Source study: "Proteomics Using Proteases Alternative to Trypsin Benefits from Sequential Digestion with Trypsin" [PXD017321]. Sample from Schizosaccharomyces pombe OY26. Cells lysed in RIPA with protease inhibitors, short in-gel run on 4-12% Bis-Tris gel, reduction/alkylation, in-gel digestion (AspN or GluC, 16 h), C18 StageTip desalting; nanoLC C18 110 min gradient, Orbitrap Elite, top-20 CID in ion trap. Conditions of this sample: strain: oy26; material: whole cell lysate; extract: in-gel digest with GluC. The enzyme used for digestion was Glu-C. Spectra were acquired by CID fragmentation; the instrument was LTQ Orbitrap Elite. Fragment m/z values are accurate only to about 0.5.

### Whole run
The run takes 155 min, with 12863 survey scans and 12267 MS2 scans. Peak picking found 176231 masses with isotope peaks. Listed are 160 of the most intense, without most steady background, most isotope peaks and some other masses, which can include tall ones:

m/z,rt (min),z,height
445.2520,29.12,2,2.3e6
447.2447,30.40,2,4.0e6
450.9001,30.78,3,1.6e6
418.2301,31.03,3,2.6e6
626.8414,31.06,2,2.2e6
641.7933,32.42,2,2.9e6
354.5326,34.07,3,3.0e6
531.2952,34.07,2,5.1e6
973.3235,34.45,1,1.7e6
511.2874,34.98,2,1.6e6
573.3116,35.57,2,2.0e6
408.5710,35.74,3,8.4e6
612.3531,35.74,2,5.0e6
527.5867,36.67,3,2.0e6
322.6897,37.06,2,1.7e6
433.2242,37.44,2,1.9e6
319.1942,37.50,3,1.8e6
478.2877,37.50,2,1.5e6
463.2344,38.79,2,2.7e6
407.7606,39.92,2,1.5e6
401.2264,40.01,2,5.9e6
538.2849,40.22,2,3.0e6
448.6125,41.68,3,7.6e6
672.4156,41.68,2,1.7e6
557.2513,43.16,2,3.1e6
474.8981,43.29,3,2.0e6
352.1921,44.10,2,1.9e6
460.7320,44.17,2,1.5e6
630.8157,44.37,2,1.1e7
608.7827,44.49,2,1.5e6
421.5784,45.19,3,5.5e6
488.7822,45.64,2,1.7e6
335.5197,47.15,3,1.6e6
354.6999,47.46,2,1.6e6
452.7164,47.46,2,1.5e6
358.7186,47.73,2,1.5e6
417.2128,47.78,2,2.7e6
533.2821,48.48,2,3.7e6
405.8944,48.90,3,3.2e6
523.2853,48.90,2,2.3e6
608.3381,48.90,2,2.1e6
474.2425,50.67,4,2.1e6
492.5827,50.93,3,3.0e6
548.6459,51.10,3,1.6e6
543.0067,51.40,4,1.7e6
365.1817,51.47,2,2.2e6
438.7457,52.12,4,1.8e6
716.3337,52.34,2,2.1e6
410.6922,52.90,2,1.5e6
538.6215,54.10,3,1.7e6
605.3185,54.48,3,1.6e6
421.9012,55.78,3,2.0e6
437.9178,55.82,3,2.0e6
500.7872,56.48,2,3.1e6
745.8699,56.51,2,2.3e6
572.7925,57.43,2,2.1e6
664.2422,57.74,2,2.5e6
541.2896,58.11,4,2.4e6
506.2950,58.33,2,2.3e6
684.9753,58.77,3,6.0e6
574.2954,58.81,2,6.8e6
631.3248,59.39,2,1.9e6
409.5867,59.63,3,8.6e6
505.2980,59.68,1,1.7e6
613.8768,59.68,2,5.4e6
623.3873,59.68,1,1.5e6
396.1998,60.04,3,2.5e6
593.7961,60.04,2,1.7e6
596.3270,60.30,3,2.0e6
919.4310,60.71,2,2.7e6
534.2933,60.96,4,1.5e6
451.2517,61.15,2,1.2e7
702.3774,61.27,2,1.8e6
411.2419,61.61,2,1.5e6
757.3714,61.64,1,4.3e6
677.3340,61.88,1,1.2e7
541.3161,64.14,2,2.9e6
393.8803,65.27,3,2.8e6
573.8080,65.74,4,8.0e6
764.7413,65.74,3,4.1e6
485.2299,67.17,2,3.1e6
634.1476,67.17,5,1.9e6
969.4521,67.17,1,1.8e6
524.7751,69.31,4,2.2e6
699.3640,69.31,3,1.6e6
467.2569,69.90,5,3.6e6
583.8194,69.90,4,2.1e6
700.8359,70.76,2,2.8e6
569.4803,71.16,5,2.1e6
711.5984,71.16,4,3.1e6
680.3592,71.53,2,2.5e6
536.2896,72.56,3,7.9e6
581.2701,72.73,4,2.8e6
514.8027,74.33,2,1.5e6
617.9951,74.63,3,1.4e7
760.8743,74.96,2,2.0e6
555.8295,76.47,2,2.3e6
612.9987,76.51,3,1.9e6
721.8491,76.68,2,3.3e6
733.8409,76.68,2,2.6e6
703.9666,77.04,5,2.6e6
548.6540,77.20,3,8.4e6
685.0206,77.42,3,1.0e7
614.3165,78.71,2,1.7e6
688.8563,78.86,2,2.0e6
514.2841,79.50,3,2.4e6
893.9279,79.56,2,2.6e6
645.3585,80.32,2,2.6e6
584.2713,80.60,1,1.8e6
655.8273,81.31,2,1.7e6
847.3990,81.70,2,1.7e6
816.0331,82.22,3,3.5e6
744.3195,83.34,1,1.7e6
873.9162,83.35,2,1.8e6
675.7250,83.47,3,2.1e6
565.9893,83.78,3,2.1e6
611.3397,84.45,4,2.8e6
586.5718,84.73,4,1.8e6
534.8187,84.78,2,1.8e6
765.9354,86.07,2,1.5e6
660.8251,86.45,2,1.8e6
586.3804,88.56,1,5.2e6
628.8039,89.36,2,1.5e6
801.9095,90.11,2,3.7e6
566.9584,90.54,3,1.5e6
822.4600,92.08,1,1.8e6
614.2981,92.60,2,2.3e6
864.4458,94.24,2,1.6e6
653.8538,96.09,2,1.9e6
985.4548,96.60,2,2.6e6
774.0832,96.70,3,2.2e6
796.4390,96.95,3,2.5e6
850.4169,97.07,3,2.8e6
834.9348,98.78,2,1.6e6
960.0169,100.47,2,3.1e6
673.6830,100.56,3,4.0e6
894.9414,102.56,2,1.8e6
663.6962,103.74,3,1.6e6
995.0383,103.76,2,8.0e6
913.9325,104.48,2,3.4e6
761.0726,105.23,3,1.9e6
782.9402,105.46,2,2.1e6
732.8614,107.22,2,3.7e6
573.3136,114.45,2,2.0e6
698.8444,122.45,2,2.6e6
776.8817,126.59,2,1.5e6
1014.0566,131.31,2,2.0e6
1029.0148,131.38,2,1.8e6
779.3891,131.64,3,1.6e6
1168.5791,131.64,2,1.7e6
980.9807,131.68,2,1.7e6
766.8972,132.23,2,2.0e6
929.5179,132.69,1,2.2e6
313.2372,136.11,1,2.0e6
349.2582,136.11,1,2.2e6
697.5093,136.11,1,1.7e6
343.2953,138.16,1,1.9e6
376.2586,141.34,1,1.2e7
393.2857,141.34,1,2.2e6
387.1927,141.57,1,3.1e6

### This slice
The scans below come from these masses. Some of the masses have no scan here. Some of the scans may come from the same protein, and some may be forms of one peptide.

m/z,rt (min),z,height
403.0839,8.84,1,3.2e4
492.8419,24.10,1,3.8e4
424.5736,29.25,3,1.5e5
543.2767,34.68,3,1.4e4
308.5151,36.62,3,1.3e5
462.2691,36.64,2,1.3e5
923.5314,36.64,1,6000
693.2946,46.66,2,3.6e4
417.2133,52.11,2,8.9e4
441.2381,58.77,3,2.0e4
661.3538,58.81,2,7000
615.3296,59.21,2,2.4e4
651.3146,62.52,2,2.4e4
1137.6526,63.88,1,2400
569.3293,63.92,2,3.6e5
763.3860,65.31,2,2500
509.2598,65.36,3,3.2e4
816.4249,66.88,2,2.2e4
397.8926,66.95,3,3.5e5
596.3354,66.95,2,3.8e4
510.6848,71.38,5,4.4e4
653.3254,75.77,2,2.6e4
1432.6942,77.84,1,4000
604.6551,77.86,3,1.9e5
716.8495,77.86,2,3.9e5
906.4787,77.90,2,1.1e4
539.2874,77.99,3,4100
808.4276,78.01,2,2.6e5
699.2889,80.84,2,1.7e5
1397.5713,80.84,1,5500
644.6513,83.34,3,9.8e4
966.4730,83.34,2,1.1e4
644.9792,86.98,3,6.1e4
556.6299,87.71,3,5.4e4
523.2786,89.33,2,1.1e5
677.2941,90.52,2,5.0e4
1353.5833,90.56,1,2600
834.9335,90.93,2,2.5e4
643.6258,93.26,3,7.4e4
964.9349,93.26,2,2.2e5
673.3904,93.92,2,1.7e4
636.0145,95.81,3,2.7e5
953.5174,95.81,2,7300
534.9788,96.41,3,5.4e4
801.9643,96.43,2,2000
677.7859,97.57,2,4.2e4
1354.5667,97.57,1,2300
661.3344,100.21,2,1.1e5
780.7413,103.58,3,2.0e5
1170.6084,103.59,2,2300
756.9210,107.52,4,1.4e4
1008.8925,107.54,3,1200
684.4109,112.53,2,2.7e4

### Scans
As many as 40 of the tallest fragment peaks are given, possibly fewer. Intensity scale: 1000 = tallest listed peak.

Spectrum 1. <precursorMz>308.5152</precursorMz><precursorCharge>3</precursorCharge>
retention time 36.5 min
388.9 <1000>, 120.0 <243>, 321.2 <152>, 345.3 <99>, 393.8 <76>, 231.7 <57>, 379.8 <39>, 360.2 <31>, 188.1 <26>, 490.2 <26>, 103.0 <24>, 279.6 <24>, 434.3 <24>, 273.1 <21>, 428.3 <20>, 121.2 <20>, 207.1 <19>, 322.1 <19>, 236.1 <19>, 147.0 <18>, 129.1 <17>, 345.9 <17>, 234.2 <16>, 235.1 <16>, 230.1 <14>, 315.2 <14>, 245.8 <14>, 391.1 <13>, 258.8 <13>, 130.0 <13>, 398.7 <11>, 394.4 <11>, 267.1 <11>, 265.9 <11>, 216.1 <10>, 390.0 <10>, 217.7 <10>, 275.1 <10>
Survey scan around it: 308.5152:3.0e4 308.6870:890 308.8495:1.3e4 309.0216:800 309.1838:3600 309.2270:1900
Peak annotations: 321.2 [y3]; 434.3 [y4]; 345.3 [y6++]; 388.9 [y7++]; 490.2 [b4]; 379.8 [y7-H2O++]; 120.0 [Imm-F]
Assignment: FSRVISSK
Confidence in the match: 99%
Other possibilities: n/a
Source protein: Calmodulin (cam1, P05933)

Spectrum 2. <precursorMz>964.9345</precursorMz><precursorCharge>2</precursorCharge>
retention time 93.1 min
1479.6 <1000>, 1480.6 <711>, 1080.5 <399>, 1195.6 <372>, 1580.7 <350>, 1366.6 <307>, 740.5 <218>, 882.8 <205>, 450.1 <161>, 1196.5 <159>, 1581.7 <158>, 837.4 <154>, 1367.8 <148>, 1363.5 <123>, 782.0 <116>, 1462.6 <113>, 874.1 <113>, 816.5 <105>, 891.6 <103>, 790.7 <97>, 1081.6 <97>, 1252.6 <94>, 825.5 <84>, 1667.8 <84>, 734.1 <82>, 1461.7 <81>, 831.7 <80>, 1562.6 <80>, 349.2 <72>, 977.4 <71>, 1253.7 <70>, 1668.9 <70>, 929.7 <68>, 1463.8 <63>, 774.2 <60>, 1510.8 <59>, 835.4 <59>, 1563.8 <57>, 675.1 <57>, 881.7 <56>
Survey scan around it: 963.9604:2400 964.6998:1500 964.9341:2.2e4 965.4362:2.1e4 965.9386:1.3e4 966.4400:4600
Peak annotations: 349.2 [y3]; 450.1 [y4]; 734.1 [y7]; 977.4 [y9]; 1363.5 [y12]; 1510.8 [y13]; 929.7 [y16++]; 837.4 [b7]; 1080.5 [b9]; 1195.6 [b10]; 1252.6 [b11]; 1366.6 [b12]; 1479.6 [b13]; 740.5 [b13++]; 1580.7 [b14]; 1667.8 [b15]; 891.6 [b16++]; 1461.7 [b13-H2O]; 1462.6 [b13-NH3]; 1562.6 [b14-H2O]; 782.0 [b14-H2O++]; 825.5 [b15-H2O++]; 1081.6 [b9 13C]; 1196.5 [b10 13C]; 1253.7 [b11 13C]; 1367.8 [b12 13C]; 1463.8 [b13-NH3 13C]; 1480.6 [b13 13C]; 1581.7 [b14 13C]; 1668.9 [b15 13C]
Assignment: AFSLFDRDQDGNITSNE
Confidence in the match: 99%
Other possibilities: n/a
Source protein: Calmodulin (cam1, P05933)

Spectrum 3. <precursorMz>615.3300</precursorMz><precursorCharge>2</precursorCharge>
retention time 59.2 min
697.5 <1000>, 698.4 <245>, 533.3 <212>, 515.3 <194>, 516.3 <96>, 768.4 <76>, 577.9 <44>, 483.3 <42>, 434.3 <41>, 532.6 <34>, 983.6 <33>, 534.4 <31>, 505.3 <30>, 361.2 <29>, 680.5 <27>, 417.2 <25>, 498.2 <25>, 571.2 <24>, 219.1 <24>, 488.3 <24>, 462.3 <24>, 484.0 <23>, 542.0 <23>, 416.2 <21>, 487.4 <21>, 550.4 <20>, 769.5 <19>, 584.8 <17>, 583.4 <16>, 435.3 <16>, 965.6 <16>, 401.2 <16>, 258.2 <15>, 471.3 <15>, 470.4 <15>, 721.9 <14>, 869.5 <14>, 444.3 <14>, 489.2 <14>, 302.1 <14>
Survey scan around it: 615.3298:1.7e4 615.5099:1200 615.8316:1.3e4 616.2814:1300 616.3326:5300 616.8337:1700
Peak annotations: 697.5 [y6]; 768.4 [y7]; 983.6 [y9]; 361.2 [b3]; 462.3 [b4]; 533.3 [b5]; 680.5 [y6-NH3]; 483.3 [y9-H2O++]; 444.3 [b4-H2O]; 515.3 [b5-H2O]; 219.1 [a2]; 434.3 [a4]; 505.3 [a5]; 534.4 [b5 13C]; 698.4 [y6 13C]; 769.5 [y7 13C]
Assignment: FVNTAPPKVQE
Confidence in the match: 99%
Other possibilities: n/a
Source protein: Phosphatidylethanolamine N-methyltransferase (cho2, O74787)

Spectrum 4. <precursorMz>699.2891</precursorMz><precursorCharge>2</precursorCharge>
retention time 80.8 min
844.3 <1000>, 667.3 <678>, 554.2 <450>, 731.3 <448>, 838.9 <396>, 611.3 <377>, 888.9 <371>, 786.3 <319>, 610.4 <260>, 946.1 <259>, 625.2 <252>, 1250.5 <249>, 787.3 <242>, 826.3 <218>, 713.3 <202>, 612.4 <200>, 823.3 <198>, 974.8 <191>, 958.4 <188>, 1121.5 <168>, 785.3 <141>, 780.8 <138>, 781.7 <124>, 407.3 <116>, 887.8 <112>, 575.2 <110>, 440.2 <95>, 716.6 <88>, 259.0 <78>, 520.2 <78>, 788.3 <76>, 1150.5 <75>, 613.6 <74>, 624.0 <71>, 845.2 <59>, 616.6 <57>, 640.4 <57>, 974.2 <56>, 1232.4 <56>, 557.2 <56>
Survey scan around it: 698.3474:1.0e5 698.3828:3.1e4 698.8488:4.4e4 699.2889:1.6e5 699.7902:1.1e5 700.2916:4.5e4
Peak annotations: 440.2 [y3]; 554.2 [y4]; 667.3 [y5]; 823.3 [y7]; 575.2 [b6]; 731.3 [b8]; 844.3 [b9]; 958.4 [b10]; 1121.5 [b11]; 1250.5 [b12]; 259.0 [y2-H2O]; 557.2 [b6-H2O]; 713.3 [b8-H2O]; 826.3 [b9-H2O]; 1232.4 [b12-H2O]; 845.2 [b9 13C]
Assignment: ADTDGDGVINYEE
Confidence in the match: 99%
Other possibilities: n/a
Source protein: Calmodulin (cam1, P05933)

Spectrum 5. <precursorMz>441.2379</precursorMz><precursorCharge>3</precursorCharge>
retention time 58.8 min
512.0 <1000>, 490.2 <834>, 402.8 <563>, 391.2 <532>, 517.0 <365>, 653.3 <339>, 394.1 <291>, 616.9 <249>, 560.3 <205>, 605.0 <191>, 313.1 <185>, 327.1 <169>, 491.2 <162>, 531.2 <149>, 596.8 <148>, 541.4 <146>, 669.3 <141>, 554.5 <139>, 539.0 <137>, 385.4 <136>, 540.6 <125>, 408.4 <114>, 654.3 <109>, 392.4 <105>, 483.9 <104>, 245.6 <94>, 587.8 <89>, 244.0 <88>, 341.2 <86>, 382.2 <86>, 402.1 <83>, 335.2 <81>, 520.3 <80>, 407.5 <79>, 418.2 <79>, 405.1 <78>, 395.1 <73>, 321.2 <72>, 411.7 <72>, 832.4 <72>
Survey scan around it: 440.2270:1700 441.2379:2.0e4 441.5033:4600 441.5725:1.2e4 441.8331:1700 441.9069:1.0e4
Peak annotations: 391.2 [y3]; 490.2 [y4]; 245.6 [y4++]; 653.3 [y5]; 327.1 [y5++]; 540.6 [y9++]; 605.0 [y10++]; 313.1 [b3]; 541.4 [b5]; 669.3 [b6]; 335.2 [b6++]; 832.4 [b7]; 587.8 [b10++]; 382.2 [y6-H2O++]; 407.5 [b7-H2O++]; 392.4 [y3 13C]; 491.2 [y4 13C]; 654.3 [y5 13C]
Assignment: IKAIDQYVDKE
Confidence in the match: 99%
Other possibilities: n/a
Source protein: BAG family molecular chaperone regulator 1A (bag101, O60125)

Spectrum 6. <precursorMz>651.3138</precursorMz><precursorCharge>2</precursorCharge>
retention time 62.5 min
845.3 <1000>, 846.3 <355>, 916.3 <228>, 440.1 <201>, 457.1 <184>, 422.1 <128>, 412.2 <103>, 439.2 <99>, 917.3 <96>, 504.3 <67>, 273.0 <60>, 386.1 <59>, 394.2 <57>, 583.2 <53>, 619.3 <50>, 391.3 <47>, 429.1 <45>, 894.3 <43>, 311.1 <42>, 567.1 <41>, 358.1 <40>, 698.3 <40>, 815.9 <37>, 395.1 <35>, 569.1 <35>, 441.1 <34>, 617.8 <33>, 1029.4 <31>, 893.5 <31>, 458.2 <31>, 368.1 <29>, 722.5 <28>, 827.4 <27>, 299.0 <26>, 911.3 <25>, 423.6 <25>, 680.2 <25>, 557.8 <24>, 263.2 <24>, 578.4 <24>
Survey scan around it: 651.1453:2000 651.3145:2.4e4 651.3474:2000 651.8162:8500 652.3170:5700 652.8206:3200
Peak annotations: 391.3 [y3]; 504.3 [y4]; 619.3 [y5]; 845.3 [y7]; 916.3 [y8]; 1029.4 [y9]; 273.0 [b3]; 386.1 [b4]; 457.1 [b5]; 911.3 [b9]; 368.1 [b4-H2O]; 439.2 [b5-H2O]; 440.1 [b5-NH3]; 893.5 [b9-H2O]; 894.3 [b9-NH3]; 358.1 [a4]; 429.1 [a5]; 441.1 [b5-NH3 13C]; 458.2 [b5 13C]; 846.3 [y7 13C]; 917.3 [y8 13C]
Assignment: TGNLAPEDLKDE
Confidence in the match: 99%
Other possibilities: n/a
Source protein: GTPase activating protein Gyp51 (gyp51, Q10496)

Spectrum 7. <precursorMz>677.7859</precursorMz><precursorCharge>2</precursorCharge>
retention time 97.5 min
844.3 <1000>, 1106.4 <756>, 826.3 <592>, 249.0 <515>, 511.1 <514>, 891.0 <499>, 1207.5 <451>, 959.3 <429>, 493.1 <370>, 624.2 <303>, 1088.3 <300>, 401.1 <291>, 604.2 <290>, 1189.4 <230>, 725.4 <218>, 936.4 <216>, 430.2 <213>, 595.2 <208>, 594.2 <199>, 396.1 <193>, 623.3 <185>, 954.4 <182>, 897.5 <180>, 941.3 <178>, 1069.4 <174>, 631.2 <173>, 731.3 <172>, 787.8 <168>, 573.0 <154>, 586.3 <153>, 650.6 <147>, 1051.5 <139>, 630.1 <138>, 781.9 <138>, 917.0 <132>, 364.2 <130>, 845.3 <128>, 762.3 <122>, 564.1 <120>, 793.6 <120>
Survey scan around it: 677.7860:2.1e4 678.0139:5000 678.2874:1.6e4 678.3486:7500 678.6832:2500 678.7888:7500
Peak annotations: 249.0 [y2]; 396.1 [y3]; 511.1 [y4]; 624.2 [y5]; 725.4 [y6]; 954.4 [y9]; 1069.4 [y10]; 401.1 [b4]; 630.1 [b7]; 731.3 [b8]; 844.3 [b9]; 959.3 [b10]; 1106.4 [b11]; 1207.5 [b12]; 493.1 [y4-H2O]; 936.4 [y9-H2O]; 826.3 [b9-H2O]; 941.3 [b10-H2O]; 1189.4 [b12-H2O]; 430.2 [a5]; 845.3 [b9 13C]
Assignment: VDADGN[Deamidated]GTIDFTE
Confidence in the match: 98%
Other possibilities: n/a
Source protein: Calmodulin (cam1, P05933)

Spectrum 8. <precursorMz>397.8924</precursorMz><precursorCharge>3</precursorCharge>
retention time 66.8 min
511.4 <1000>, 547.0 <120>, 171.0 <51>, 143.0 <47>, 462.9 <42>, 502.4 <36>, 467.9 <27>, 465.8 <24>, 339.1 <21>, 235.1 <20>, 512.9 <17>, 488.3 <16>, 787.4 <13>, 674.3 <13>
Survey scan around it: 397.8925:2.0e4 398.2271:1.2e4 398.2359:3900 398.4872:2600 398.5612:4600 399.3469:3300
Peak annotations: 488.3 [y4]; 674.3 [y5]; 787.4 [y6]; 462.9 [y7++]; 511.4 [y8++]; 547.0 [y9++]; 171.0 [b2]; 502.4 [y8-H2O++]; 143.0 [a2]
Assignment: VAPHLWLRAE
Confidence in the match: 99%
Other possibilities: n/a
Source protein: Saccharopine dehydrogenase [NAD(+), L-lysine-forming] (lys3, Q09694)

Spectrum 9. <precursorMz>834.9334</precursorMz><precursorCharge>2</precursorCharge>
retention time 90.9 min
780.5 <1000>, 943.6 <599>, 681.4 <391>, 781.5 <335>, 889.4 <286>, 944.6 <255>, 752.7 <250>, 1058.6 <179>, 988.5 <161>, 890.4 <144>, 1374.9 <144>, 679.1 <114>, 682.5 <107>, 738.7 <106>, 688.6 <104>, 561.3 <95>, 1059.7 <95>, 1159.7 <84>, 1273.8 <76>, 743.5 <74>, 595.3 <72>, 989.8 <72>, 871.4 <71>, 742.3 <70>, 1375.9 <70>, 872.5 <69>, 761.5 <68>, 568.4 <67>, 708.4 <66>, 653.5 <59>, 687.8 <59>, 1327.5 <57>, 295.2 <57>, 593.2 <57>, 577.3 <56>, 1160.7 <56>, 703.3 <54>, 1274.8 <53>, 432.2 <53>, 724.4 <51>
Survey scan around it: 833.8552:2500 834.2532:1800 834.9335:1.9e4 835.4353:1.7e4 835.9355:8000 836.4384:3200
Peak annotations: 295.2 [y2]; 889.4 [y7]; 988.5 [y8]; 568.4 [b5]; 681.4 [b6]; 780.5 [b7]; 943.6 [b8]; 1058.6 [b9]; 1159.7 [b10]; 1273.8 [b11]; 1374.9 [b12]; 761.5 [b13++]; 708.4 [y6-H2O]; 871.4 [y7-H2O]; 679.1 [b12-H2O++]; 653.5 [a6]; 682.5 [b6 13C]; 781.5 [b7 13C]; 890.4 [y7 13C]; 944.6 [b8 13C]; 1059.7 [b9 13C]; 1160.7 [b10 13C]; 1274.8 [b11 13C]; 1375.9 [b12 13C]
Assignment: LANRILVYDTNTFE
Confidence in the match: 99%
Other possibilities: n/a
Source protein: Uncharacterized protein C18E5.01 (SPBC18E5.01, O59681)

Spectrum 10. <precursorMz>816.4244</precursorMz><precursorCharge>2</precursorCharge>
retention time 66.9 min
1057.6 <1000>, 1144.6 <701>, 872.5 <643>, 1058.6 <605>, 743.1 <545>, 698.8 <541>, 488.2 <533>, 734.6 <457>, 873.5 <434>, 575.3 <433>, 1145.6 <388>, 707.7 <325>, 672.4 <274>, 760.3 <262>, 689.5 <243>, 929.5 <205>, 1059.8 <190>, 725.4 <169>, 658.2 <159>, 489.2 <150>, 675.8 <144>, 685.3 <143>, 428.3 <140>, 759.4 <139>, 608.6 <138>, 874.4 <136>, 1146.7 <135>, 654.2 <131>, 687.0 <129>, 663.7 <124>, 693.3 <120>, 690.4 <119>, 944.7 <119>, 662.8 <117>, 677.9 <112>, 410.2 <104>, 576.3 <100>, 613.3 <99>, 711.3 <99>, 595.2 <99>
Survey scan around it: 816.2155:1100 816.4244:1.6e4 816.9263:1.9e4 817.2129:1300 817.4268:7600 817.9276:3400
Peak annotations: 488.2 [y5]; 575.3 [y6]; 760.3 [y8]; 672.4 [b6]; 759.4 [b7]; 872.5 [b8]; 929.5 [b9]; 1057.6 [b10]; 1144.6 [b11]; 743.1 [b15++]; 685.3 [y7-H2O]; 489.2 [y5 13C]; 576.3 [y6 13C]; 1058.6 [b10 13C]; 1145.6 [b11 13C]
Assignment: LGVVM[Oxidation]RSLGQSPTAAE
Confidence in the match: 99%
Other possibilities: n/a
Source protein: Calmodulin (cam1, P05933)

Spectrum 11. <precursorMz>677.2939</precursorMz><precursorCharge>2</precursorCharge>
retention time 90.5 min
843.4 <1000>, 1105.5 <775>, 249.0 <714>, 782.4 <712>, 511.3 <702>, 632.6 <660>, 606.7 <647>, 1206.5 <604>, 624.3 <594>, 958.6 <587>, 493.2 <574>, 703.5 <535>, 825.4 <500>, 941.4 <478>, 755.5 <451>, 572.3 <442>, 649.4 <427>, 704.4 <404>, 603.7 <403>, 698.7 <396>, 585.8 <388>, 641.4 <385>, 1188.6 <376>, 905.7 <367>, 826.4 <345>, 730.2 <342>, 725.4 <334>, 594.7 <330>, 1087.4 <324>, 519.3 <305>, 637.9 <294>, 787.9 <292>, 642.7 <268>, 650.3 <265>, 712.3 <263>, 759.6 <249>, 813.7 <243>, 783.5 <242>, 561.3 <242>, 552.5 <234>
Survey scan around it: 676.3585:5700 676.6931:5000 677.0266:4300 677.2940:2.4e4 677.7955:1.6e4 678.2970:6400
Relative to scan 7, this peptide measures about 0.98 Da lighter. The peaks in common include that scan's y2, y4, y5 and y6.
Peak annotations: 249.0 [y2]; 511.3 [y4]; 624.3 [y5]; 725.4 [y6]; 782.4 [y7]; 572.3 [b6]; 730.2 [b8]; 843.4 [b9]; 1105.5 [b11]; 1206.5 [b12]; 712.3 [b8-H2O]; 825.4 [b9-H2O]; 1188.6 [b12-H2O]; 783.5 [y7 13C]; 826.4 [b9-H2O 13C]
Assignment: VDADGNGTIDFTE
Confidence in the match: 99%
Other possibilities: n/a
Source protein: Calmodulin (cam1, P05933)

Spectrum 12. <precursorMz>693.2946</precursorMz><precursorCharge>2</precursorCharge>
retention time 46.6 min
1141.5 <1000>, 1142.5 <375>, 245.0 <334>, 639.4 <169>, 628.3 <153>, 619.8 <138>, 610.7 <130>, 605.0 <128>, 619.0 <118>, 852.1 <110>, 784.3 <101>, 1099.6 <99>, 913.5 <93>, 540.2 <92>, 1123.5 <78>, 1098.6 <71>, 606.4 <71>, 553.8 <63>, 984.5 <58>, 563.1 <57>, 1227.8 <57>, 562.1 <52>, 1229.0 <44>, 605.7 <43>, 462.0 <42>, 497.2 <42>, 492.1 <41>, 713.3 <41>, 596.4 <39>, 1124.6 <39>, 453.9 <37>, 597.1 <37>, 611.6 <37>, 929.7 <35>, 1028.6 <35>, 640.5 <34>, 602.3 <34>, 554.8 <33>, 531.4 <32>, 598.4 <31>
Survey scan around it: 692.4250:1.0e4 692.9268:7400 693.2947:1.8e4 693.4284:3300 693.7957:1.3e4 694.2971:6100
Peak annotations: 245.0 [y2]; 598.4 [y5]; 713.3 [y6]; 784.3 [y7]; 913.5 [y8]; 1098.6 [y10]; 606.4 [y11++]; 602.3 [b6]; 1141.5 [b11]; 619.8 [b12++]; 1123.5 [b11-H2O]; 1142.5 [b11 13C]
Assignment: SSLNAEADHSEPE
Confidence in the match: 99%
Other possibilities: n/a
Source protein: Phosphatidylethanolamine N-methyltransferase (cho2, O74787)

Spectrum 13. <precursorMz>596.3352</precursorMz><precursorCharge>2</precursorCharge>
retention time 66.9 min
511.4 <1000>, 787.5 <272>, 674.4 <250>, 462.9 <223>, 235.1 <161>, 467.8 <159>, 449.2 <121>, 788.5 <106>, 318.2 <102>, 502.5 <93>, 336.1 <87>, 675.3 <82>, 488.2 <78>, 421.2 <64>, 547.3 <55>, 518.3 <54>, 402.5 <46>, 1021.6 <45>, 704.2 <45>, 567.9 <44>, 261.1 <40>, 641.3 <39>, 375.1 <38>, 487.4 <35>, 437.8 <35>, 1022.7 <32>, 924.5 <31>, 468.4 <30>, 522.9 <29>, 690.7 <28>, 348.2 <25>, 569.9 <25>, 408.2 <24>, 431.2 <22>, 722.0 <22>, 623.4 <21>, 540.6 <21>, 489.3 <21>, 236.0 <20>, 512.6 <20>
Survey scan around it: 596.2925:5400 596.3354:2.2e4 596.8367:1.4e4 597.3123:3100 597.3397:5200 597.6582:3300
The same neutral mass as scan 8, at another charge and at about the same time. Shared peaks include that scan's y4, y5, y6, y7++ and y8++.
Peak annotations: 375.1 [y3]; 488.2 [y4]; 674.4 [y5]; 787.5 [y6]; 924.5 [y7]; 462.9 [y7++]; 1021.6 [y8]; 511.4 [y8++]; 518.3 [b5]; 502.5 [y8-H2O++]; 489.3 [y4 13C]; 675.3 [y5 13C]; 788.5 [y6 13C]; 1022.7 [y8 13C]
Assignment: VAPHLWLRAE
Confidence in the match: 99%
Other possibilities: n/a
Source protein: Saccharopine dehydrogenase [NAD(+), L-lysine-forming] (lys3, Q09694)

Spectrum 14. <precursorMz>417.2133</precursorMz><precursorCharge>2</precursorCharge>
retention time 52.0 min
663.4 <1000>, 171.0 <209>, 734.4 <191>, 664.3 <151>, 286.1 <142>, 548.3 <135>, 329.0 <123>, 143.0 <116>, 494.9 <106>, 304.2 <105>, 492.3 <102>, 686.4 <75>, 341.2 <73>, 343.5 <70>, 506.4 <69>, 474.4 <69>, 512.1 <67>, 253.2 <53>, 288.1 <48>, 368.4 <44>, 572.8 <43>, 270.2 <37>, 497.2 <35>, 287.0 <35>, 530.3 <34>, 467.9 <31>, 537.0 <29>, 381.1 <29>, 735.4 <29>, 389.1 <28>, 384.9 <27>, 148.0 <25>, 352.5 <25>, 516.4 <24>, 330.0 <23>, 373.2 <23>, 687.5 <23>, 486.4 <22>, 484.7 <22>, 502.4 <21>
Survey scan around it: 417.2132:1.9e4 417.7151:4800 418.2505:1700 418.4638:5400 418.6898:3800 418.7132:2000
Peak annotations: 148.0 [y1]; 304.2 [y2]; 548.3 [y4]; 663.4 [y5]; 734.4 [y6]; 171.0 [b2]; 286.1 [b3]; 686.4 [b6]; 143.0 [a2]; 664.3 [y5 13C]; 687.5 [b6 13C]; 735.4 [y6 13C]
Assignment: VADMIRE
Confidence in the match: 99%
Other possibilities: n/a
Source protein: Calmodulin (cam1, P05933)

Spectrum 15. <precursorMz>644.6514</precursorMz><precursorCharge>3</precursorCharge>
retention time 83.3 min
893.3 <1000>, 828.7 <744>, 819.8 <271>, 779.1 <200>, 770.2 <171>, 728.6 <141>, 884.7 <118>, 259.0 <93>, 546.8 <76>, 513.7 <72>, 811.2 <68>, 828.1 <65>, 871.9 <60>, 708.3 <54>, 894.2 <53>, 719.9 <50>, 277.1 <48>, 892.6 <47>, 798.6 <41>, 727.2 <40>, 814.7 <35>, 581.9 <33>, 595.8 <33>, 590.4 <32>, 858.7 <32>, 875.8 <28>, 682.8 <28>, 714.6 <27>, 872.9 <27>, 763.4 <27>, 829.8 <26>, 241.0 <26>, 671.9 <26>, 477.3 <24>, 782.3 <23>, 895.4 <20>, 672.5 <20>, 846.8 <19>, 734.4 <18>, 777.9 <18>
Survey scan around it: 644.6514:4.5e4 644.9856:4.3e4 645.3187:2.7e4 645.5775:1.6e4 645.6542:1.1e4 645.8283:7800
Peak annotations: 277.1 [y2]; 477.3 [y4]; 708.3 [b6]; 671.9 [b12++]; 728.6 [b13++]; 779.1 [b14++]; 828.7 [b15++]; 893.3 [b16++]; 259.0 [y2-H2O]; 770.2 [b14-H2O++]; 819.8 [b15-H2O++ or b15-NH3++]
Assignment: AFKVFDKDGNGYITVEE
Confidence in the match: 90%
Other possibilities: n/a
Source protein: Calmodulin (cam1, P05933)

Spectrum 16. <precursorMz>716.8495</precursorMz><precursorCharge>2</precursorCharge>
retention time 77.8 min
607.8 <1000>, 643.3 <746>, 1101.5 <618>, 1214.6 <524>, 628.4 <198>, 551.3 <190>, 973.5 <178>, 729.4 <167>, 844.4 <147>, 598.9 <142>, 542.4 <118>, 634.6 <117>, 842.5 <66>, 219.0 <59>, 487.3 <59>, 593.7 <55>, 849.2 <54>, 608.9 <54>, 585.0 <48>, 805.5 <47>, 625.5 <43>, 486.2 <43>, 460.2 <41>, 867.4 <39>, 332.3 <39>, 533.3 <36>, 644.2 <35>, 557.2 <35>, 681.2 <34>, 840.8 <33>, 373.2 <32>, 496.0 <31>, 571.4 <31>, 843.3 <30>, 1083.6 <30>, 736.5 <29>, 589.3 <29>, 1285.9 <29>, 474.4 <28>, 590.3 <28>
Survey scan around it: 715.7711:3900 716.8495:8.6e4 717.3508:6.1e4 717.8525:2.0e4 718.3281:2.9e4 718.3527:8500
Peak annotations: 219.0 [y2]; 332.3 [y3]; 460.2 [y4]; 589.3 [y5]; 805.5 [y7]; 628.4 [b5]; 729.4 [b6]; 844.4 [b7]; 973.5 [b8]; 1101.5 [b9]; 551.3 [b9++]; 1214.6 [b10]; 607.8 [b10++]; 643.3 [b11++]; 1083.6 [b9-H2O]; 542.4 [b9-H2O++]; 598.9 [b10-H2O++]; 373.2 [a3]
Assignment: [Acetyl]-TTRNLTDEQIAE
Confidence in the match: 99%
Other possibilities: n/a
Source protein: Calmodulin (cam1, P05933)

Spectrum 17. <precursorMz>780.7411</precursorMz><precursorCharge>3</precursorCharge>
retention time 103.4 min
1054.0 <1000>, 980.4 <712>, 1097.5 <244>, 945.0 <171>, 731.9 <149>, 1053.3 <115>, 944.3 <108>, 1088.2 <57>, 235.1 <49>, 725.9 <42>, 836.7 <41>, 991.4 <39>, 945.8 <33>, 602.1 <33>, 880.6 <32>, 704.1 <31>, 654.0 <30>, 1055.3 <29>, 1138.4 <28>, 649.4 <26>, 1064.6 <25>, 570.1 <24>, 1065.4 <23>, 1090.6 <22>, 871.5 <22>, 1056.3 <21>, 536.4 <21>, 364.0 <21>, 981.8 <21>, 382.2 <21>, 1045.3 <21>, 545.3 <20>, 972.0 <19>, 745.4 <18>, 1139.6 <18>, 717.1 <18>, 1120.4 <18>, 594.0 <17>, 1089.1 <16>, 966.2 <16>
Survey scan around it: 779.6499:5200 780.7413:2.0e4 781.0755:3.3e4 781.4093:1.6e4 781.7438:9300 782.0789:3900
Peak annotations: 235.1 [y2]; 382.2 [y3]; 1138.4 [y10]; 570.1 [y10++]; 1064.6 [y19++]; 602.1 [b11++]; 836.7 [b15++]; 945.0 [b17++]; 980.4 [b18++]; 1054.0 [b19++]; 1097.5 [b20++]; 731.9 [b20+++]; 536.4 [b10-H2O++]; 1088.2 [b20-H2O++]; 1139.6 [y10 13C]
Assignment: VISIDHLPTLLPRESSEAFSE
Confidence in the match: 90%
Other possibilities: n/a
Source protein: Saccharopine dehydrogenase [NAD(+), L-lysine-forming] (lys3, Q09694)

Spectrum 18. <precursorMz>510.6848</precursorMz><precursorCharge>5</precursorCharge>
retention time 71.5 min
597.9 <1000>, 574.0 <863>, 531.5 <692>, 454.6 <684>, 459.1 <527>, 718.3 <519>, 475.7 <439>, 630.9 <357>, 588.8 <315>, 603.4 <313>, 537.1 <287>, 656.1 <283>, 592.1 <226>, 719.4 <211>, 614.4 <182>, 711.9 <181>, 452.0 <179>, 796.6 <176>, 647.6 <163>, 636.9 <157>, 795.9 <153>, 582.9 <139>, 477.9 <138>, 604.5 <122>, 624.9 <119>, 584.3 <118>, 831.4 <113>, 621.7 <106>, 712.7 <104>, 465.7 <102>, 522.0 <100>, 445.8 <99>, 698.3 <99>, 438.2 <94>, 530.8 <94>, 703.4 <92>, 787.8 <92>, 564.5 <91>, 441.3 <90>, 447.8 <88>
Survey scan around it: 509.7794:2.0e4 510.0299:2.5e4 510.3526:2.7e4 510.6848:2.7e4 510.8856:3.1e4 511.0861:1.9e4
Peak annotations: none
Assignment: no reliable match

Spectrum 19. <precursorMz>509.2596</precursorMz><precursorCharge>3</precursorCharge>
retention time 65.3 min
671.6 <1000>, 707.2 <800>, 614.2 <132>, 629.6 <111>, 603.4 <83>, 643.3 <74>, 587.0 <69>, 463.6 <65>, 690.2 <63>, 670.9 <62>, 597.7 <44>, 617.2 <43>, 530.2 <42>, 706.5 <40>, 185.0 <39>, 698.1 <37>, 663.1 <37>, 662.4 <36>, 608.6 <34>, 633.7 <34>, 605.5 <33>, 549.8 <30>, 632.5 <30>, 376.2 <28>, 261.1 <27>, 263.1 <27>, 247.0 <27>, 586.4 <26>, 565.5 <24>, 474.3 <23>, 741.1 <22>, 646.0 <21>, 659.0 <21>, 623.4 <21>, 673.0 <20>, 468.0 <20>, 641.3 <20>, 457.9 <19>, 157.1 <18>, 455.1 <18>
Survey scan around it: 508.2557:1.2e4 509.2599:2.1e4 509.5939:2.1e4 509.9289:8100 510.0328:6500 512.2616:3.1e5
Peak annotations: 549.8 [y9++]; 614.2 [y10++]; 671.6 [y11++]; 707.2 [y12++]; 185.0 [b2]
Assignment: IADQYGRIKGEFE
Confidence in the match: 99%
Other possibilities: n/a
Source protein: Uncharacterized transporter C3B8.04c (SPBC3B8.04c, O59712)

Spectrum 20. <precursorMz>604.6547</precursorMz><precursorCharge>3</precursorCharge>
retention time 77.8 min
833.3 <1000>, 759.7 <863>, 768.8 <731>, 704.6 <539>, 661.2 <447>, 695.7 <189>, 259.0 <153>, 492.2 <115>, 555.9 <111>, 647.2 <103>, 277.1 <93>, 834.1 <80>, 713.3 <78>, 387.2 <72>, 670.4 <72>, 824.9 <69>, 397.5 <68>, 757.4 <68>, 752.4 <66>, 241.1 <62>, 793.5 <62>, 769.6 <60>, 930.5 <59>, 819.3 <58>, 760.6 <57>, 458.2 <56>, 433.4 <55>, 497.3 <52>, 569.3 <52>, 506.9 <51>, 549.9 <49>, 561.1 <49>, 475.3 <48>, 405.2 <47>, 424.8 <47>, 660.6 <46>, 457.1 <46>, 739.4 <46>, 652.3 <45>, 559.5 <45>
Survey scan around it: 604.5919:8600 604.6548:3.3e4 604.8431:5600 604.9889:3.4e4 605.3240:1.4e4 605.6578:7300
Peak annotations: 277.1 [y2]; 405.2 [y3]; 492.2 [y4]; 752.4 [b7]; 661.2 [b12++]; 704.6 [b13++]; 768.8 [b14++]; 833.3 [b15++]; 555.9 [b15+++]; 259.0 [y2-H2O]; 387.2 [y3-H2O]; 647.2 [b6-H2O]; 695.7 [b13-H2O++]; 759.7 [b14-H2O++]
Assignment: LTHVLTSLGERLSQEE
Confidence in the match: 90%
Other possibilities: n/a
Source protein: Calmodulin (cam1, P05933)

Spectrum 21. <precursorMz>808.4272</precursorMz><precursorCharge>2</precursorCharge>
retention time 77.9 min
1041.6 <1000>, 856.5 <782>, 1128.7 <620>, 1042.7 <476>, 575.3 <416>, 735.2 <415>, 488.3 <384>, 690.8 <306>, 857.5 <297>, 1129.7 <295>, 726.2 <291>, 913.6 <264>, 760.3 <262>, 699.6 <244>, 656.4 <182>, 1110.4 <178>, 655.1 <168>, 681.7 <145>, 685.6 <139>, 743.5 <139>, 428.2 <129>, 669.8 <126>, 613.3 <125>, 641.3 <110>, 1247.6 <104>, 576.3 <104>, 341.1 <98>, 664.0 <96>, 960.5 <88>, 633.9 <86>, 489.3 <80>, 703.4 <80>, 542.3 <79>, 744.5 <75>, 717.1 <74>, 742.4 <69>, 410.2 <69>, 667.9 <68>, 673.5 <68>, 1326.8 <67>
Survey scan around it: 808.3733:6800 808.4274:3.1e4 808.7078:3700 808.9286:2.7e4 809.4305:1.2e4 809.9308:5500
Relative to scan 10, this peptide measures about 15.99 Da lighter. Shared peaks include that scan's y5, y6 and y8. Moved by the same mass: that scan's b6 to 656.4, b7 to 743.5, b8 to 856.5, b9 to 913.6, b10 to 1041.6.
Peak annotations: 488.3 [y5]; 575.3 [y6]; 703.4 [y7]; 760.3 [y8]; 960.5 [y10]; 1247.6 [y12]; 656.4 [b6]; 743.5 [b7]; 856.5 [b8]; 913.6 [b9]; 1041.6 [b10]; 1128.7 [b11]; 1326.8 [b13]; 664.0 [b13++]; 699.6 [b14++]; 735.2 [b15++]; 742.4 [y8-H2O]; 489.3 [y5 13C]; 576.3 [y6 13C]; 744.5 [b7 13C]; 857.5 [b8 13C]; 1042.7 [b10 13C]; 1129.7 [b11 13C]
Assignment: LGVVMRSLGQSPTAAE
Confidence in the match: 99%
Other possibilities: n/a
Source protein: Calmodulin (cam1, P05933)

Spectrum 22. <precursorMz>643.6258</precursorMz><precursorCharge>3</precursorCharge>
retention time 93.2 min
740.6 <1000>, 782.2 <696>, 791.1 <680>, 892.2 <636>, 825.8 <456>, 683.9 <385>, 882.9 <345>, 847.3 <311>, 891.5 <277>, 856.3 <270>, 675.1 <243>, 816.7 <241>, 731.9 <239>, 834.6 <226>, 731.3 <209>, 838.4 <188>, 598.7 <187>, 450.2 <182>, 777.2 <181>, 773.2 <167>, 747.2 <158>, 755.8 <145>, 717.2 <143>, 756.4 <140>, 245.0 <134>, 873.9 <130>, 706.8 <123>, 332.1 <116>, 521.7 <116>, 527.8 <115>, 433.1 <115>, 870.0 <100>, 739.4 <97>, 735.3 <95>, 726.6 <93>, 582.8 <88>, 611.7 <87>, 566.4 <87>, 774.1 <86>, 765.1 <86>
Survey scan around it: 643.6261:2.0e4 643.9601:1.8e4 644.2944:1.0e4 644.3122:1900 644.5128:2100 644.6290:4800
The same neutral mass as scan 2, at another charge and at about the same time. Recurring here: scan 2's b13++, b16++ and y4.
Peak annotations: 450.2 [y4]; 755.8 [y13++]; 856.3 [y15++]; 566.4 [b5]; 598.7 [b10++]; 683.9 [b12++]; 740.6 [b13++]; 791.1 [b14++]; 834.6 [b15++]; 891.5 [b16++]; 245.0 [y2-NH3]; 332.1 [y3-NH3]; 433.1 [y4-NH3]
Assignment: AFSLFDRDQDGNITSNE
Confidence in the match: 99%
Other possibilities: n/a
Source protein: Calmodulin (cam1, P05933)

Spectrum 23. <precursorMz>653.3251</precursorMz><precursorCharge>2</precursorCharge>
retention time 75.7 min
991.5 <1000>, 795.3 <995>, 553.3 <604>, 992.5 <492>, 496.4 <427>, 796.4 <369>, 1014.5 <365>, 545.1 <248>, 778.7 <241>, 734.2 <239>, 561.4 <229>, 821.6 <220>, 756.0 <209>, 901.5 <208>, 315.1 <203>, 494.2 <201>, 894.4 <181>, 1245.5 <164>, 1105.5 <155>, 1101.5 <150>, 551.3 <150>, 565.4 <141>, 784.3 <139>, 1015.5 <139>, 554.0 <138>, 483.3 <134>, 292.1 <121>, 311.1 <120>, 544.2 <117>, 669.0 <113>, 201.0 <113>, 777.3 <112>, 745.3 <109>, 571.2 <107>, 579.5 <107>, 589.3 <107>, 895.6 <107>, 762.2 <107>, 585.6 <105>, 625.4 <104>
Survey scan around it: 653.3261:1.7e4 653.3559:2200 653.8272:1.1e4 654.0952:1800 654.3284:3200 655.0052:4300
Peak annotations: 292.1 [y3]; 561.4 [y5]; 795.3 [y7]; 894.4 [y8]; 991.5 [y9]; 496.4 [y9++]; 1105.5 [y10]; 553.3 [y10++]; 201.0 [b2]; 315.1 [b3]; 745.3 [b7]; 901.5 [b8]; 1014.5 [b9]; 1101.5 [b10]; 551.3 [b10++]; 544.2 [y5-NH3]; 777.3 [y7-H2O]; 494.2 [b5-NH3]; 483.3 [a5]; 796.4 [y7 13C]; 895.6 [y8 13C]; 992.5 [y9 13C]; 1015.5 [b9 13C]
Assignment: AENPVFSRISGE
Confidence in the match: 99%
Other possibilities: n/a
Source protein: BAG family molecular chaperone regulator 1A (bag101, O60125)

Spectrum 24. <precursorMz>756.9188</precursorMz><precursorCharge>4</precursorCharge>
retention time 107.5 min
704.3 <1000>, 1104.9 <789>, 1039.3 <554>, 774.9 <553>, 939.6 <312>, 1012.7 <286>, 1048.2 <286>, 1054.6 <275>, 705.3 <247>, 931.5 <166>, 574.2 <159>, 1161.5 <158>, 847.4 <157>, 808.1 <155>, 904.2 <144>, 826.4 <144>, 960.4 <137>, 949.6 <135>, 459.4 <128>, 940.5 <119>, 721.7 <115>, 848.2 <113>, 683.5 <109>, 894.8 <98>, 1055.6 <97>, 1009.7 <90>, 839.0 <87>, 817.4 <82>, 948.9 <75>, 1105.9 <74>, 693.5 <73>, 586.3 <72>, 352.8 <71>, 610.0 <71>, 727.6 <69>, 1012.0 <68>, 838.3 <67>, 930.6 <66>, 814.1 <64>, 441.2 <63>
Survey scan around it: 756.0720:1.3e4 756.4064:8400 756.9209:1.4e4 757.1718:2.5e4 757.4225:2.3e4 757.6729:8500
Peak annotations: 704.3 [y6]; 352.8 [y6++]; 817.4 [y7]; 930.6 [y8]; 847.4 [y15++]; 904.2 [y16++]; 814.1 [y22+++]; 586.3 [b6]; 683.5 [b7]; 610.0 [b12++]; 948.9 [b18++]; 1048.2 [b20++]; 1104.9 [b21++]; 1161.5 [b22++]; 774.9 [b22+++]; 1039.3 [b20-H2O++]; 705.3 [y6 13C]
Assignment: VKGVTTPPPLEVISIDHLPTLLPRESSE
Confidence in the match: 90%
Other possibilities: n/a
Source protein: Saccharopine dehydrogenase [NAD(+), L-lysine-forming] (lys3, Q09694)

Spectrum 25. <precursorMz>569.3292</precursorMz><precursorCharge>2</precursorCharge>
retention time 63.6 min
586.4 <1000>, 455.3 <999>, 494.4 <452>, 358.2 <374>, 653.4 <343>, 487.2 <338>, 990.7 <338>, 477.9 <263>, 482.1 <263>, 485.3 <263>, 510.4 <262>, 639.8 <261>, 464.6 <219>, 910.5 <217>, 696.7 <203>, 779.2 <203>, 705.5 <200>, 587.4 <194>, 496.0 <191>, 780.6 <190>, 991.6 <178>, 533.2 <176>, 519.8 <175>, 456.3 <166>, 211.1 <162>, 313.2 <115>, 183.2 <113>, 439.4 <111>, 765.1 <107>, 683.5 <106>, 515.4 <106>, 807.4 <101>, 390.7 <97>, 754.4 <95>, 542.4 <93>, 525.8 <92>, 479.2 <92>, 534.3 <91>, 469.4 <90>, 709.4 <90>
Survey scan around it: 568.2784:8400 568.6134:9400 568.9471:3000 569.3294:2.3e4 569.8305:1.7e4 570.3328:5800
Peak annotations: 358.2 [y3]; 455.3 [y4]; 653.4 [y6]; 754.4 [y7]; 910.5 [y9]; 519.8 [y10++]; 485.3 [b5]; 586.4 [b6]; 683.5 [b7]; 780.6 [b8]; 390.7 [b8++]; 439.4 [b9++]; 990.7 [b10]; 496.0 [b10++]; 456.3 [y4 13C]; 587.4 [b6 13C]; 991.6 [b10 13C]
Assignment: VKGVTTPPPLE
Confidence in the match: 99%
Other possibilities: n/a
Source protein: Saccharopine dehydrogenase [NAD(+), L-lysine-forming] (lys3, Q09694)

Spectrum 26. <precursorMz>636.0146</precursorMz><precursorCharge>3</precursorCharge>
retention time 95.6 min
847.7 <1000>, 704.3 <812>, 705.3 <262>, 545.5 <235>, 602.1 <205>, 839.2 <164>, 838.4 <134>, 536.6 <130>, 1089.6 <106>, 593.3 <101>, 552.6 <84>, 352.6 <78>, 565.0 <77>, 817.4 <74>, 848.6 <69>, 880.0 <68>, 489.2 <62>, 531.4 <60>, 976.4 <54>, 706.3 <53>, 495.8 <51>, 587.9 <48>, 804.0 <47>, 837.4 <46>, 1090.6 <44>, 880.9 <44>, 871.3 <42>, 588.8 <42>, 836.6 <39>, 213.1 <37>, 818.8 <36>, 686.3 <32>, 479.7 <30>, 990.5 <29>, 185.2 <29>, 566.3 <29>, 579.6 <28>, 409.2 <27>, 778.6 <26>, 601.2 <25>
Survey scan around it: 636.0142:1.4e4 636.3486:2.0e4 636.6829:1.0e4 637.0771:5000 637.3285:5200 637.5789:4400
Compared with scan 17, the neutral mass is about 434.18 Da lighter. The peaks in common include scan 17's b11++ and b15++. Shifted by that mass, divided by the ion's charge: scan 17's b20++ to 880.0 (b16++ here), y10 to 704.3 (y6 here), y10++ to 352.6 (y6++ here), y19++ to 847.7 (y15++ here).
Peak annotations: 704.3 [y6]; 352.6 [y6++]; 817.4 [y7]; 409.2 [y7++]; 565.0 [y10++]; 804.0 [y14++]; 847.7 [y15++]; 213.1 [b2]; 778.6 [b7]; 976.4 [b9]; 1089.6 [b10]; 545.5 [b10++]; 602.1 [b11++]; 836.6 [b15++]; 880.0 [b16++]; 686.3 [y6-H2O]; 838.4 [y15-H2O++]; 185.2 [a2]; 536.6 [y14+++ or b10-H2O++]; 593.3 [b11-H2O++ or b11-NH3++]; 705.3 [y6 13C]; 1090.6 [b10 13C]
Assignment: VISIDHLPTLLPRESSE
Confidence in the match: 99%
Other possibilities: n/a
Source protein: Saccharopine dehydrogenase [NAD(+), L-lysine-forming] (lys3, Q09694)

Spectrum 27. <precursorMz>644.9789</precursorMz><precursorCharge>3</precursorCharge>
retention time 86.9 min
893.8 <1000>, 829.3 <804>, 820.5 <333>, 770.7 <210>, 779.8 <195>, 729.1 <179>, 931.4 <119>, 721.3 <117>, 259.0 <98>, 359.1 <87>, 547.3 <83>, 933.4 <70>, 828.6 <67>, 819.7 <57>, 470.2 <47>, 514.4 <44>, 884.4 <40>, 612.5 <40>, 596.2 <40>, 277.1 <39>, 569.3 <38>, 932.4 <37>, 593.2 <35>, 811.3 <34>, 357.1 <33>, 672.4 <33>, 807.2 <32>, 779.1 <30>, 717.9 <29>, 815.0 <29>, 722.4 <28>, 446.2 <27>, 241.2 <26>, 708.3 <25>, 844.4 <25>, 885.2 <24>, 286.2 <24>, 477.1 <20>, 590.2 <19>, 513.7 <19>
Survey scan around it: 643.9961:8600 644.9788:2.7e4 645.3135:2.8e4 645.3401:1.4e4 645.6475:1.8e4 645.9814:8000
Relative to scan 15, this peptide measures about 0.98 Da heavier. The peaks in common include scan 15's b6, y2 and y4.
Peak annotations: 277.1 [y2]; 477.1 [y4]; 590.2 [y5]; 931.4 [y16++]; 446.2 [b4]; 593.2 [b5]; 708.3 [b6]; 672.4 [b12++]; 729.1 [b13++]; 779.8 [b14++]; 829.3 [b15++]; 893.8 [b16++]; 259.0 [y2-H2O]; 933.4 [b8-H2O]; 770.7 [b14-H2O++]; 547.3 [b15-H2O+++ or b15-NH3+++]
Assignment: AFKVFDKDGN[Deamidated]GYITVEE
Confidence in the match: 85%
Other possibilities: another sequence or form - 15%
Source protein: Calmodulin (cam1, P05933)

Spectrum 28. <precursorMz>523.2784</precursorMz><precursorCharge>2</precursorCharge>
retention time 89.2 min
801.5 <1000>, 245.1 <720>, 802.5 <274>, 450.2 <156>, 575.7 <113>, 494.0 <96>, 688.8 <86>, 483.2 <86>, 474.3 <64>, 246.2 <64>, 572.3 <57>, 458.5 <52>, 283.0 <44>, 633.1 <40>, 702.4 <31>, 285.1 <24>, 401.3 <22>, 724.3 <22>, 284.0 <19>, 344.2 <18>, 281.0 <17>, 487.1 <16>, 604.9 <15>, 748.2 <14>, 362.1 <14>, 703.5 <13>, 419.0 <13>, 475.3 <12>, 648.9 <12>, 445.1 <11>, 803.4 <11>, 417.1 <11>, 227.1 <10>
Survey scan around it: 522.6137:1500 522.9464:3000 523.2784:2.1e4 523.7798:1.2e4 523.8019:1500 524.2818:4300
Peak annotations: 245.1 [y2]; 344.2 [y3]; 572.3 [y5]; 474.3 [b4]; 702.4 [b6]; 801.5 [b7]; 401.3 [b7++]; 703.5 [b6 13C]; 802.5 [b7 13C]
Assignment: RLGFPMVPE
Confidence in the match: 99%
Other possibilities: n/a
Source protein: Saccharopine dehydrogenase [NAD(+), L-lysine-forming] (lys3, Q09694)

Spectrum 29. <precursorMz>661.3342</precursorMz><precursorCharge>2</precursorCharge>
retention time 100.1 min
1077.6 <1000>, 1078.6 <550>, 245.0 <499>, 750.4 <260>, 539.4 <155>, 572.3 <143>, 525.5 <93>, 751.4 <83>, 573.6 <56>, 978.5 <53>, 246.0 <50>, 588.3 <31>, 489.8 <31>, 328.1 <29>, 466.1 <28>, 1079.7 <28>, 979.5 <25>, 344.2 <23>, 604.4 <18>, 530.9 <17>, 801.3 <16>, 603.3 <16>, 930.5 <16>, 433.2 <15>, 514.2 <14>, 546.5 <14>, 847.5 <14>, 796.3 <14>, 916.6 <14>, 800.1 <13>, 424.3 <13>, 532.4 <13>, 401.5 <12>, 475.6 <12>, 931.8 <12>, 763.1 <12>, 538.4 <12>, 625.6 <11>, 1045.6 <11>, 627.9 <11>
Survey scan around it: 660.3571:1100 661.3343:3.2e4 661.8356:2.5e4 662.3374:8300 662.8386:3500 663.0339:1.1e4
Compared with scan 28, the neutral mass is about 276.11 Da heavier. Shared peaks include that scan's y2, y3 and y5. Moved by the same mass, divided by the ion's charge: scan 28's b4 to 750.4 (b6 here), b6 to 978.5 (b8 here), b7 to 1077.6 (b9 here), b7++ to 539.4 (b9++ here).
Peak annotations: 245.0 [y2]; 344.2 [y3]; 572.3 [y5]; 603.3 [b5]; 750.4 [b6]; 978.5 [b8]; 489.8 [b8++]; 1077.6 [b9]; 539.4 [b9++]; 751.4 [b6 13C]; 979.5 [b8 13C]; 1078.6 [b9 13C]
Assignment: FERLGFPMVPE
Confidence in the match: 99%
Other possibilities: n/a
Source protein: Saccharopine dehydrogenase [NAD(+), L-lysine-forming] (lys3, Q09694)

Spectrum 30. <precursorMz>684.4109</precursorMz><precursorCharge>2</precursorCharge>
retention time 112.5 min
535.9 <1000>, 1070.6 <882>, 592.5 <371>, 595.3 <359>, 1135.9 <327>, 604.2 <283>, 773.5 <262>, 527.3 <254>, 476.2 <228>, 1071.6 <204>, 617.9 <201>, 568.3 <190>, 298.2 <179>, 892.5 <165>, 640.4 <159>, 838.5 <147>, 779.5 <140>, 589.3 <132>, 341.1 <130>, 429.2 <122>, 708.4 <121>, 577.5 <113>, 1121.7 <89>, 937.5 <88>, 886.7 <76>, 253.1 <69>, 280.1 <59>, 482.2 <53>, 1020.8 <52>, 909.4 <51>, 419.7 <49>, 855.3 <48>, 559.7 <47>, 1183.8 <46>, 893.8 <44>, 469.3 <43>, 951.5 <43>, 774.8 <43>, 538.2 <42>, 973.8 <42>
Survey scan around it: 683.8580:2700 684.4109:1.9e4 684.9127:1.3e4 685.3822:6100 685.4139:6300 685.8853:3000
Peak annotations: 476.2 [y4]; 589.3 [y5]; 773.5 [y7]; 1070.6 [y10]; 535.9 [y10++]; 1183.8 [y11]; 592.5 [y11++]; 298.2 [b3]; 482.2 [b5]; 595.3 [b6]; 708.4 [b7]; 779.5 [b8]; 892.5 [b9]; 1020.8 [b10]; 568.3 [b11++]; 617.9 [b12++]; 280.1 [b3-H2O]; 577.5 [b6-H2O]; 1071.6 [y10 13C]
Assignment: ALIPSLLALKDVD
Confidence in the match: 99%
Other possibilities: n/a
Source protein: Saccharopine dehydrogenase [NAD(+), L-lysine-forming] (lys3, Q09694)

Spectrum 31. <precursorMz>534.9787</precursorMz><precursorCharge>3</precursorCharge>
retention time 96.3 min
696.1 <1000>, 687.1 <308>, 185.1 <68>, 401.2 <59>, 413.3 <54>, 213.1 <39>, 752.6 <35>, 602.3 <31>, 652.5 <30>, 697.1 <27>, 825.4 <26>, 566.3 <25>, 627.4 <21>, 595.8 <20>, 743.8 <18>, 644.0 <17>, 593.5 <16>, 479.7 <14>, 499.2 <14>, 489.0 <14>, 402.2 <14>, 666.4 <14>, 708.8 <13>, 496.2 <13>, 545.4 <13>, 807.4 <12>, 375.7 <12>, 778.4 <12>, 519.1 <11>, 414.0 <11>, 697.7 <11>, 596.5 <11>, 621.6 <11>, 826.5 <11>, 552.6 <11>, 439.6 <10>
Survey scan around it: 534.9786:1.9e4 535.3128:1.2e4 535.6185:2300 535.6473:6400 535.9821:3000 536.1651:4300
Against scan 26, the neutral mass is about 303.11 Da lighter. The peaks in common include scan 26's b2 and b11++. Shifted by that mass, divided by the ion's charge: scan 26's y6 to 401.2 (y3 here), y14++ to 652.5 (y11++ here), y15++ to 696.1 (y12++ here).
Peak annotations: 401.2 [y3]; 627.4 [y5]; 825.4 [y7]; 652.5 [y11++]; 696.1 [y12++]; 752.6 [y13++]; 213.1 [b2]; 602.3 [b11++]; 687.1 [y12-H2O++]; 185.1 [a2]; 402.2 [y3 13C]; 826.5 [y7 13C]
Assignment: VISIDHLPTLLPRE
Confidence in the match: 99%
Other possibilities: n/a
Source protein: Saccharopine dehydrogenase [NAD(+), L-lysine-forming] (lys3, Q09694)

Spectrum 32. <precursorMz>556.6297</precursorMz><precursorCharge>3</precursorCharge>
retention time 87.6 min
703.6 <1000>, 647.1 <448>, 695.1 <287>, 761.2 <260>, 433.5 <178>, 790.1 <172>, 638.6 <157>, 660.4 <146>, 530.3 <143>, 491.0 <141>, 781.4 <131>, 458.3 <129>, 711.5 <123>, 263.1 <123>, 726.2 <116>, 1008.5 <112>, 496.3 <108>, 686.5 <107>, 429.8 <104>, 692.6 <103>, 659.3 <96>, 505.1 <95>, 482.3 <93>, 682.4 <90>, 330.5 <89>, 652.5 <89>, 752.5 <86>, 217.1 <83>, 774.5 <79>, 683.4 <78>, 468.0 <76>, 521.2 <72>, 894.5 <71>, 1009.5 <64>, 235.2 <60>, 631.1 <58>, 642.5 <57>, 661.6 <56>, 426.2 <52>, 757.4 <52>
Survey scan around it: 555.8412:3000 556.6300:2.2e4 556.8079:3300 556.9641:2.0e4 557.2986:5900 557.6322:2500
Peak annotations: 217.1 [y4++]; 660.4 [y6]; 774.5 [y7]; 647.1 [y11++]; 703.6 [y12++]; 761.2 [y13++]; 263.1 [b2]; 781.4 [b6]; 894.5 [b7]; 1008.5 [b8]; 505.1 [b8++]; 726.2 [b12++]; 790.1 [b13++]; 530.3 [y5-NH3]; 757.4 [y7-NH3]; 235.2 [a2]; 1009.5 [b8 13C]
Assignment: FDINKYLNINSKQA
Confidence in the match: 99%
Other possibilities: n/a
Source protein: Uncharacterized protein C4C5.01 (SPAC4C5.01, O14165)

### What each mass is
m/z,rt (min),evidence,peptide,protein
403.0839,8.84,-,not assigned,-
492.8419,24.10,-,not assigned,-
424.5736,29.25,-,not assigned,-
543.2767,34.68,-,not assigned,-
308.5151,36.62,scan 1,FSRVISSK,cam1
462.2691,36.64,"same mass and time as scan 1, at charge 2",FSRVISSK,cam1
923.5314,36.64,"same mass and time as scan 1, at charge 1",FSRVISSK,cam1
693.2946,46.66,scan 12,SSLNAEADHSEPE,cho2
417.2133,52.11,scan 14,VADMIRE,cam1
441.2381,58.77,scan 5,IKAIDQYVDKE,bag101
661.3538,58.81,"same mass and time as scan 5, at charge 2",IKAIDQYVDKE,bag101
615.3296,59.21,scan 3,FVNTAPPKVQE,cho2
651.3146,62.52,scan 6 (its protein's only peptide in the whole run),TGNLAPEDLKDE,gyp51 (rests on one peptide)
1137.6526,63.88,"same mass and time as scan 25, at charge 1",VKGVTTPPPLE,lys3
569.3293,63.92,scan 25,VKGVTTPPPLE,lys3
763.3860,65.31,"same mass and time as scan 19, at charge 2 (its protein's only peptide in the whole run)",IADQYGRIKGEFE,SPBC3B8.04c (rests on one peptide)
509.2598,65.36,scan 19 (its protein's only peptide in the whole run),IADQYGRIKGEFE,SPBC3B8.04c (rests on one peptide)
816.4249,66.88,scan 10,LGVVM[Oxidation]RSLGQSPTAAE,cam1
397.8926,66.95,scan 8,VAPHLWLRAE,lys3
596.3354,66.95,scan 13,VAPHLWLRAE,lys3
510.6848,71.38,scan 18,not assigned,-
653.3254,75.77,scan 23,AENPVFSRISGE,bag101
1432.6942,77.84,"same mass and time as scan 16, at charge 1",[Acetyl]-TTRNLTDEQIAE,cam1
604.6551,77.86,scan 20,LTHVLTSLGERLSQEE,cam1
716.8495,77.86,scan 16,[Acetyl]-TTRNLTDEQIAE,cam1
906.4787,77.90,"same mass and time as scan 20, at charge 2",LTHVLTSLGERLSQEE,cam1
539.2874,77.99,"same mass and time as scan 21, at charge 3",LGVVMRSLGQSPTAAE,cam1
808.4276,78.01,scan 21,LGVVMRSLGQSPTAAE,cam1
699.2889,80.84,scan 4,ADTDGDGVINYEE,cam1
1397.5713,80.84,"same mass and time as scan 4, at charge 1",ADTDGDGVINYEE,cam1
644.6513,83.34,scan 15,AFKVFDKDGNGYITVEE,cam1
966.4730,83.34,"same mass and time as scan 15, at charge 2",AFKVFDKDGNGYITVEE,cam1
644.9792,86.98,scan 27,AFKVFDKDGN[Deamidated]GYITVEE,cam1
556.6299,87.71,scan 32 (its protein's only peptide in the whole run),FDINKYLNINSKQA,SPAC4C5.01 (rests on one peptide)
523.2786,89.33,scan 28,RLGFPMVPE,lys3
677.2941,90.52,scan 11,VDADGNGTIDFTE,cam1
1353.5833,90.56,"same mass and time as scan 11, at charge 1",VDADGNGTIDFTE,cam1
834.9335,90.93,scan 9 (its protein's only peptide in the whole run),LANRILVYDTNTFE,SPBC18E5.01 (rests on one peptide)
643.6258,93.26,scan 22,AFSLFDRDQDGNITSNE,cam1
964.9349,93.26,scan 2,AFSLFDRDQDGNITSNE,cam1
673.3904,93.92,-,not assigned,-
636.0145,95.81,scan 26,VISIDHLPTLLPRESSE,lys3
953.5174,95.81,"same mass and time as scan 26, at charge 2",VISIDHLPTLLPRESSE,lys3
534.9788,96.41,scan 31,VISIDHLPTLLPRE,lys3
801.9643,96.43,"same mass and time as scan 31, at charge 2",VISIDHLPTLLPRE,lys3
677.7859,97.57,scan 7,VDADGN[Deamidated]GTIDFTE,cam1
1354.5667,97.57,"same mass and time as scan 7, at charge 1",VDADGN[Deamidated]GTIDFTE,cam1
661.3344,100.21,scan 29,FERLGFPMVPE,lys3
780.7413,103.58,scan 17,VISIDHLPTLLPRESSEAFSE,lys3
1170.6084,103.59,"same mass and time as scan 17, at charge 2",VISIDHLPTLLPRESSEAFSE,lys3
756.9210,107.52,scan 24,VKGVTTPPPLEVISIDHLPTLLPRESSE,lys3
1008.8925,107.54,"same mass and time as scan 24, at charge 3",VKGVTTPPPLEVISIDHLPTLLPRESSE,lys3
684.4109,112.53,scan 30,ALIPSLLALKDVD,lys3

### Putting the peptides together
- Scans 1, 2, 4, 7, 10, 11, 14, 15, 16, 20, 21, 22 and 27: 9 peptides of Calmodulin (cam1, P05933). These scans cover residues 2-13, 17-49, 57-69 and 90-150 of its 150 residues.
- Scans 3 and 12: 2 peptides of Phosphatidylethanolamine N-methyltransferase (cho2, O74787). These scans cover residues 55-67 and 647-657 of its 905 residues.
- Scans 5 and 23: 2 peptides of BAG family molecular chaperone regulator 1A (bag101, O60125). These scans cover residues 98-120 of its 195 residues.
- Scans 8, 13, 17, 24, 25, 26, 28, 29, 30 and 31: 9 peptides of Saccharopine dehydrogenase [NAD(+), L-lysine-forming] (lys3, Q09694). These scans cover residues 2-11, 51-61 and 305-349 of its 368 residues.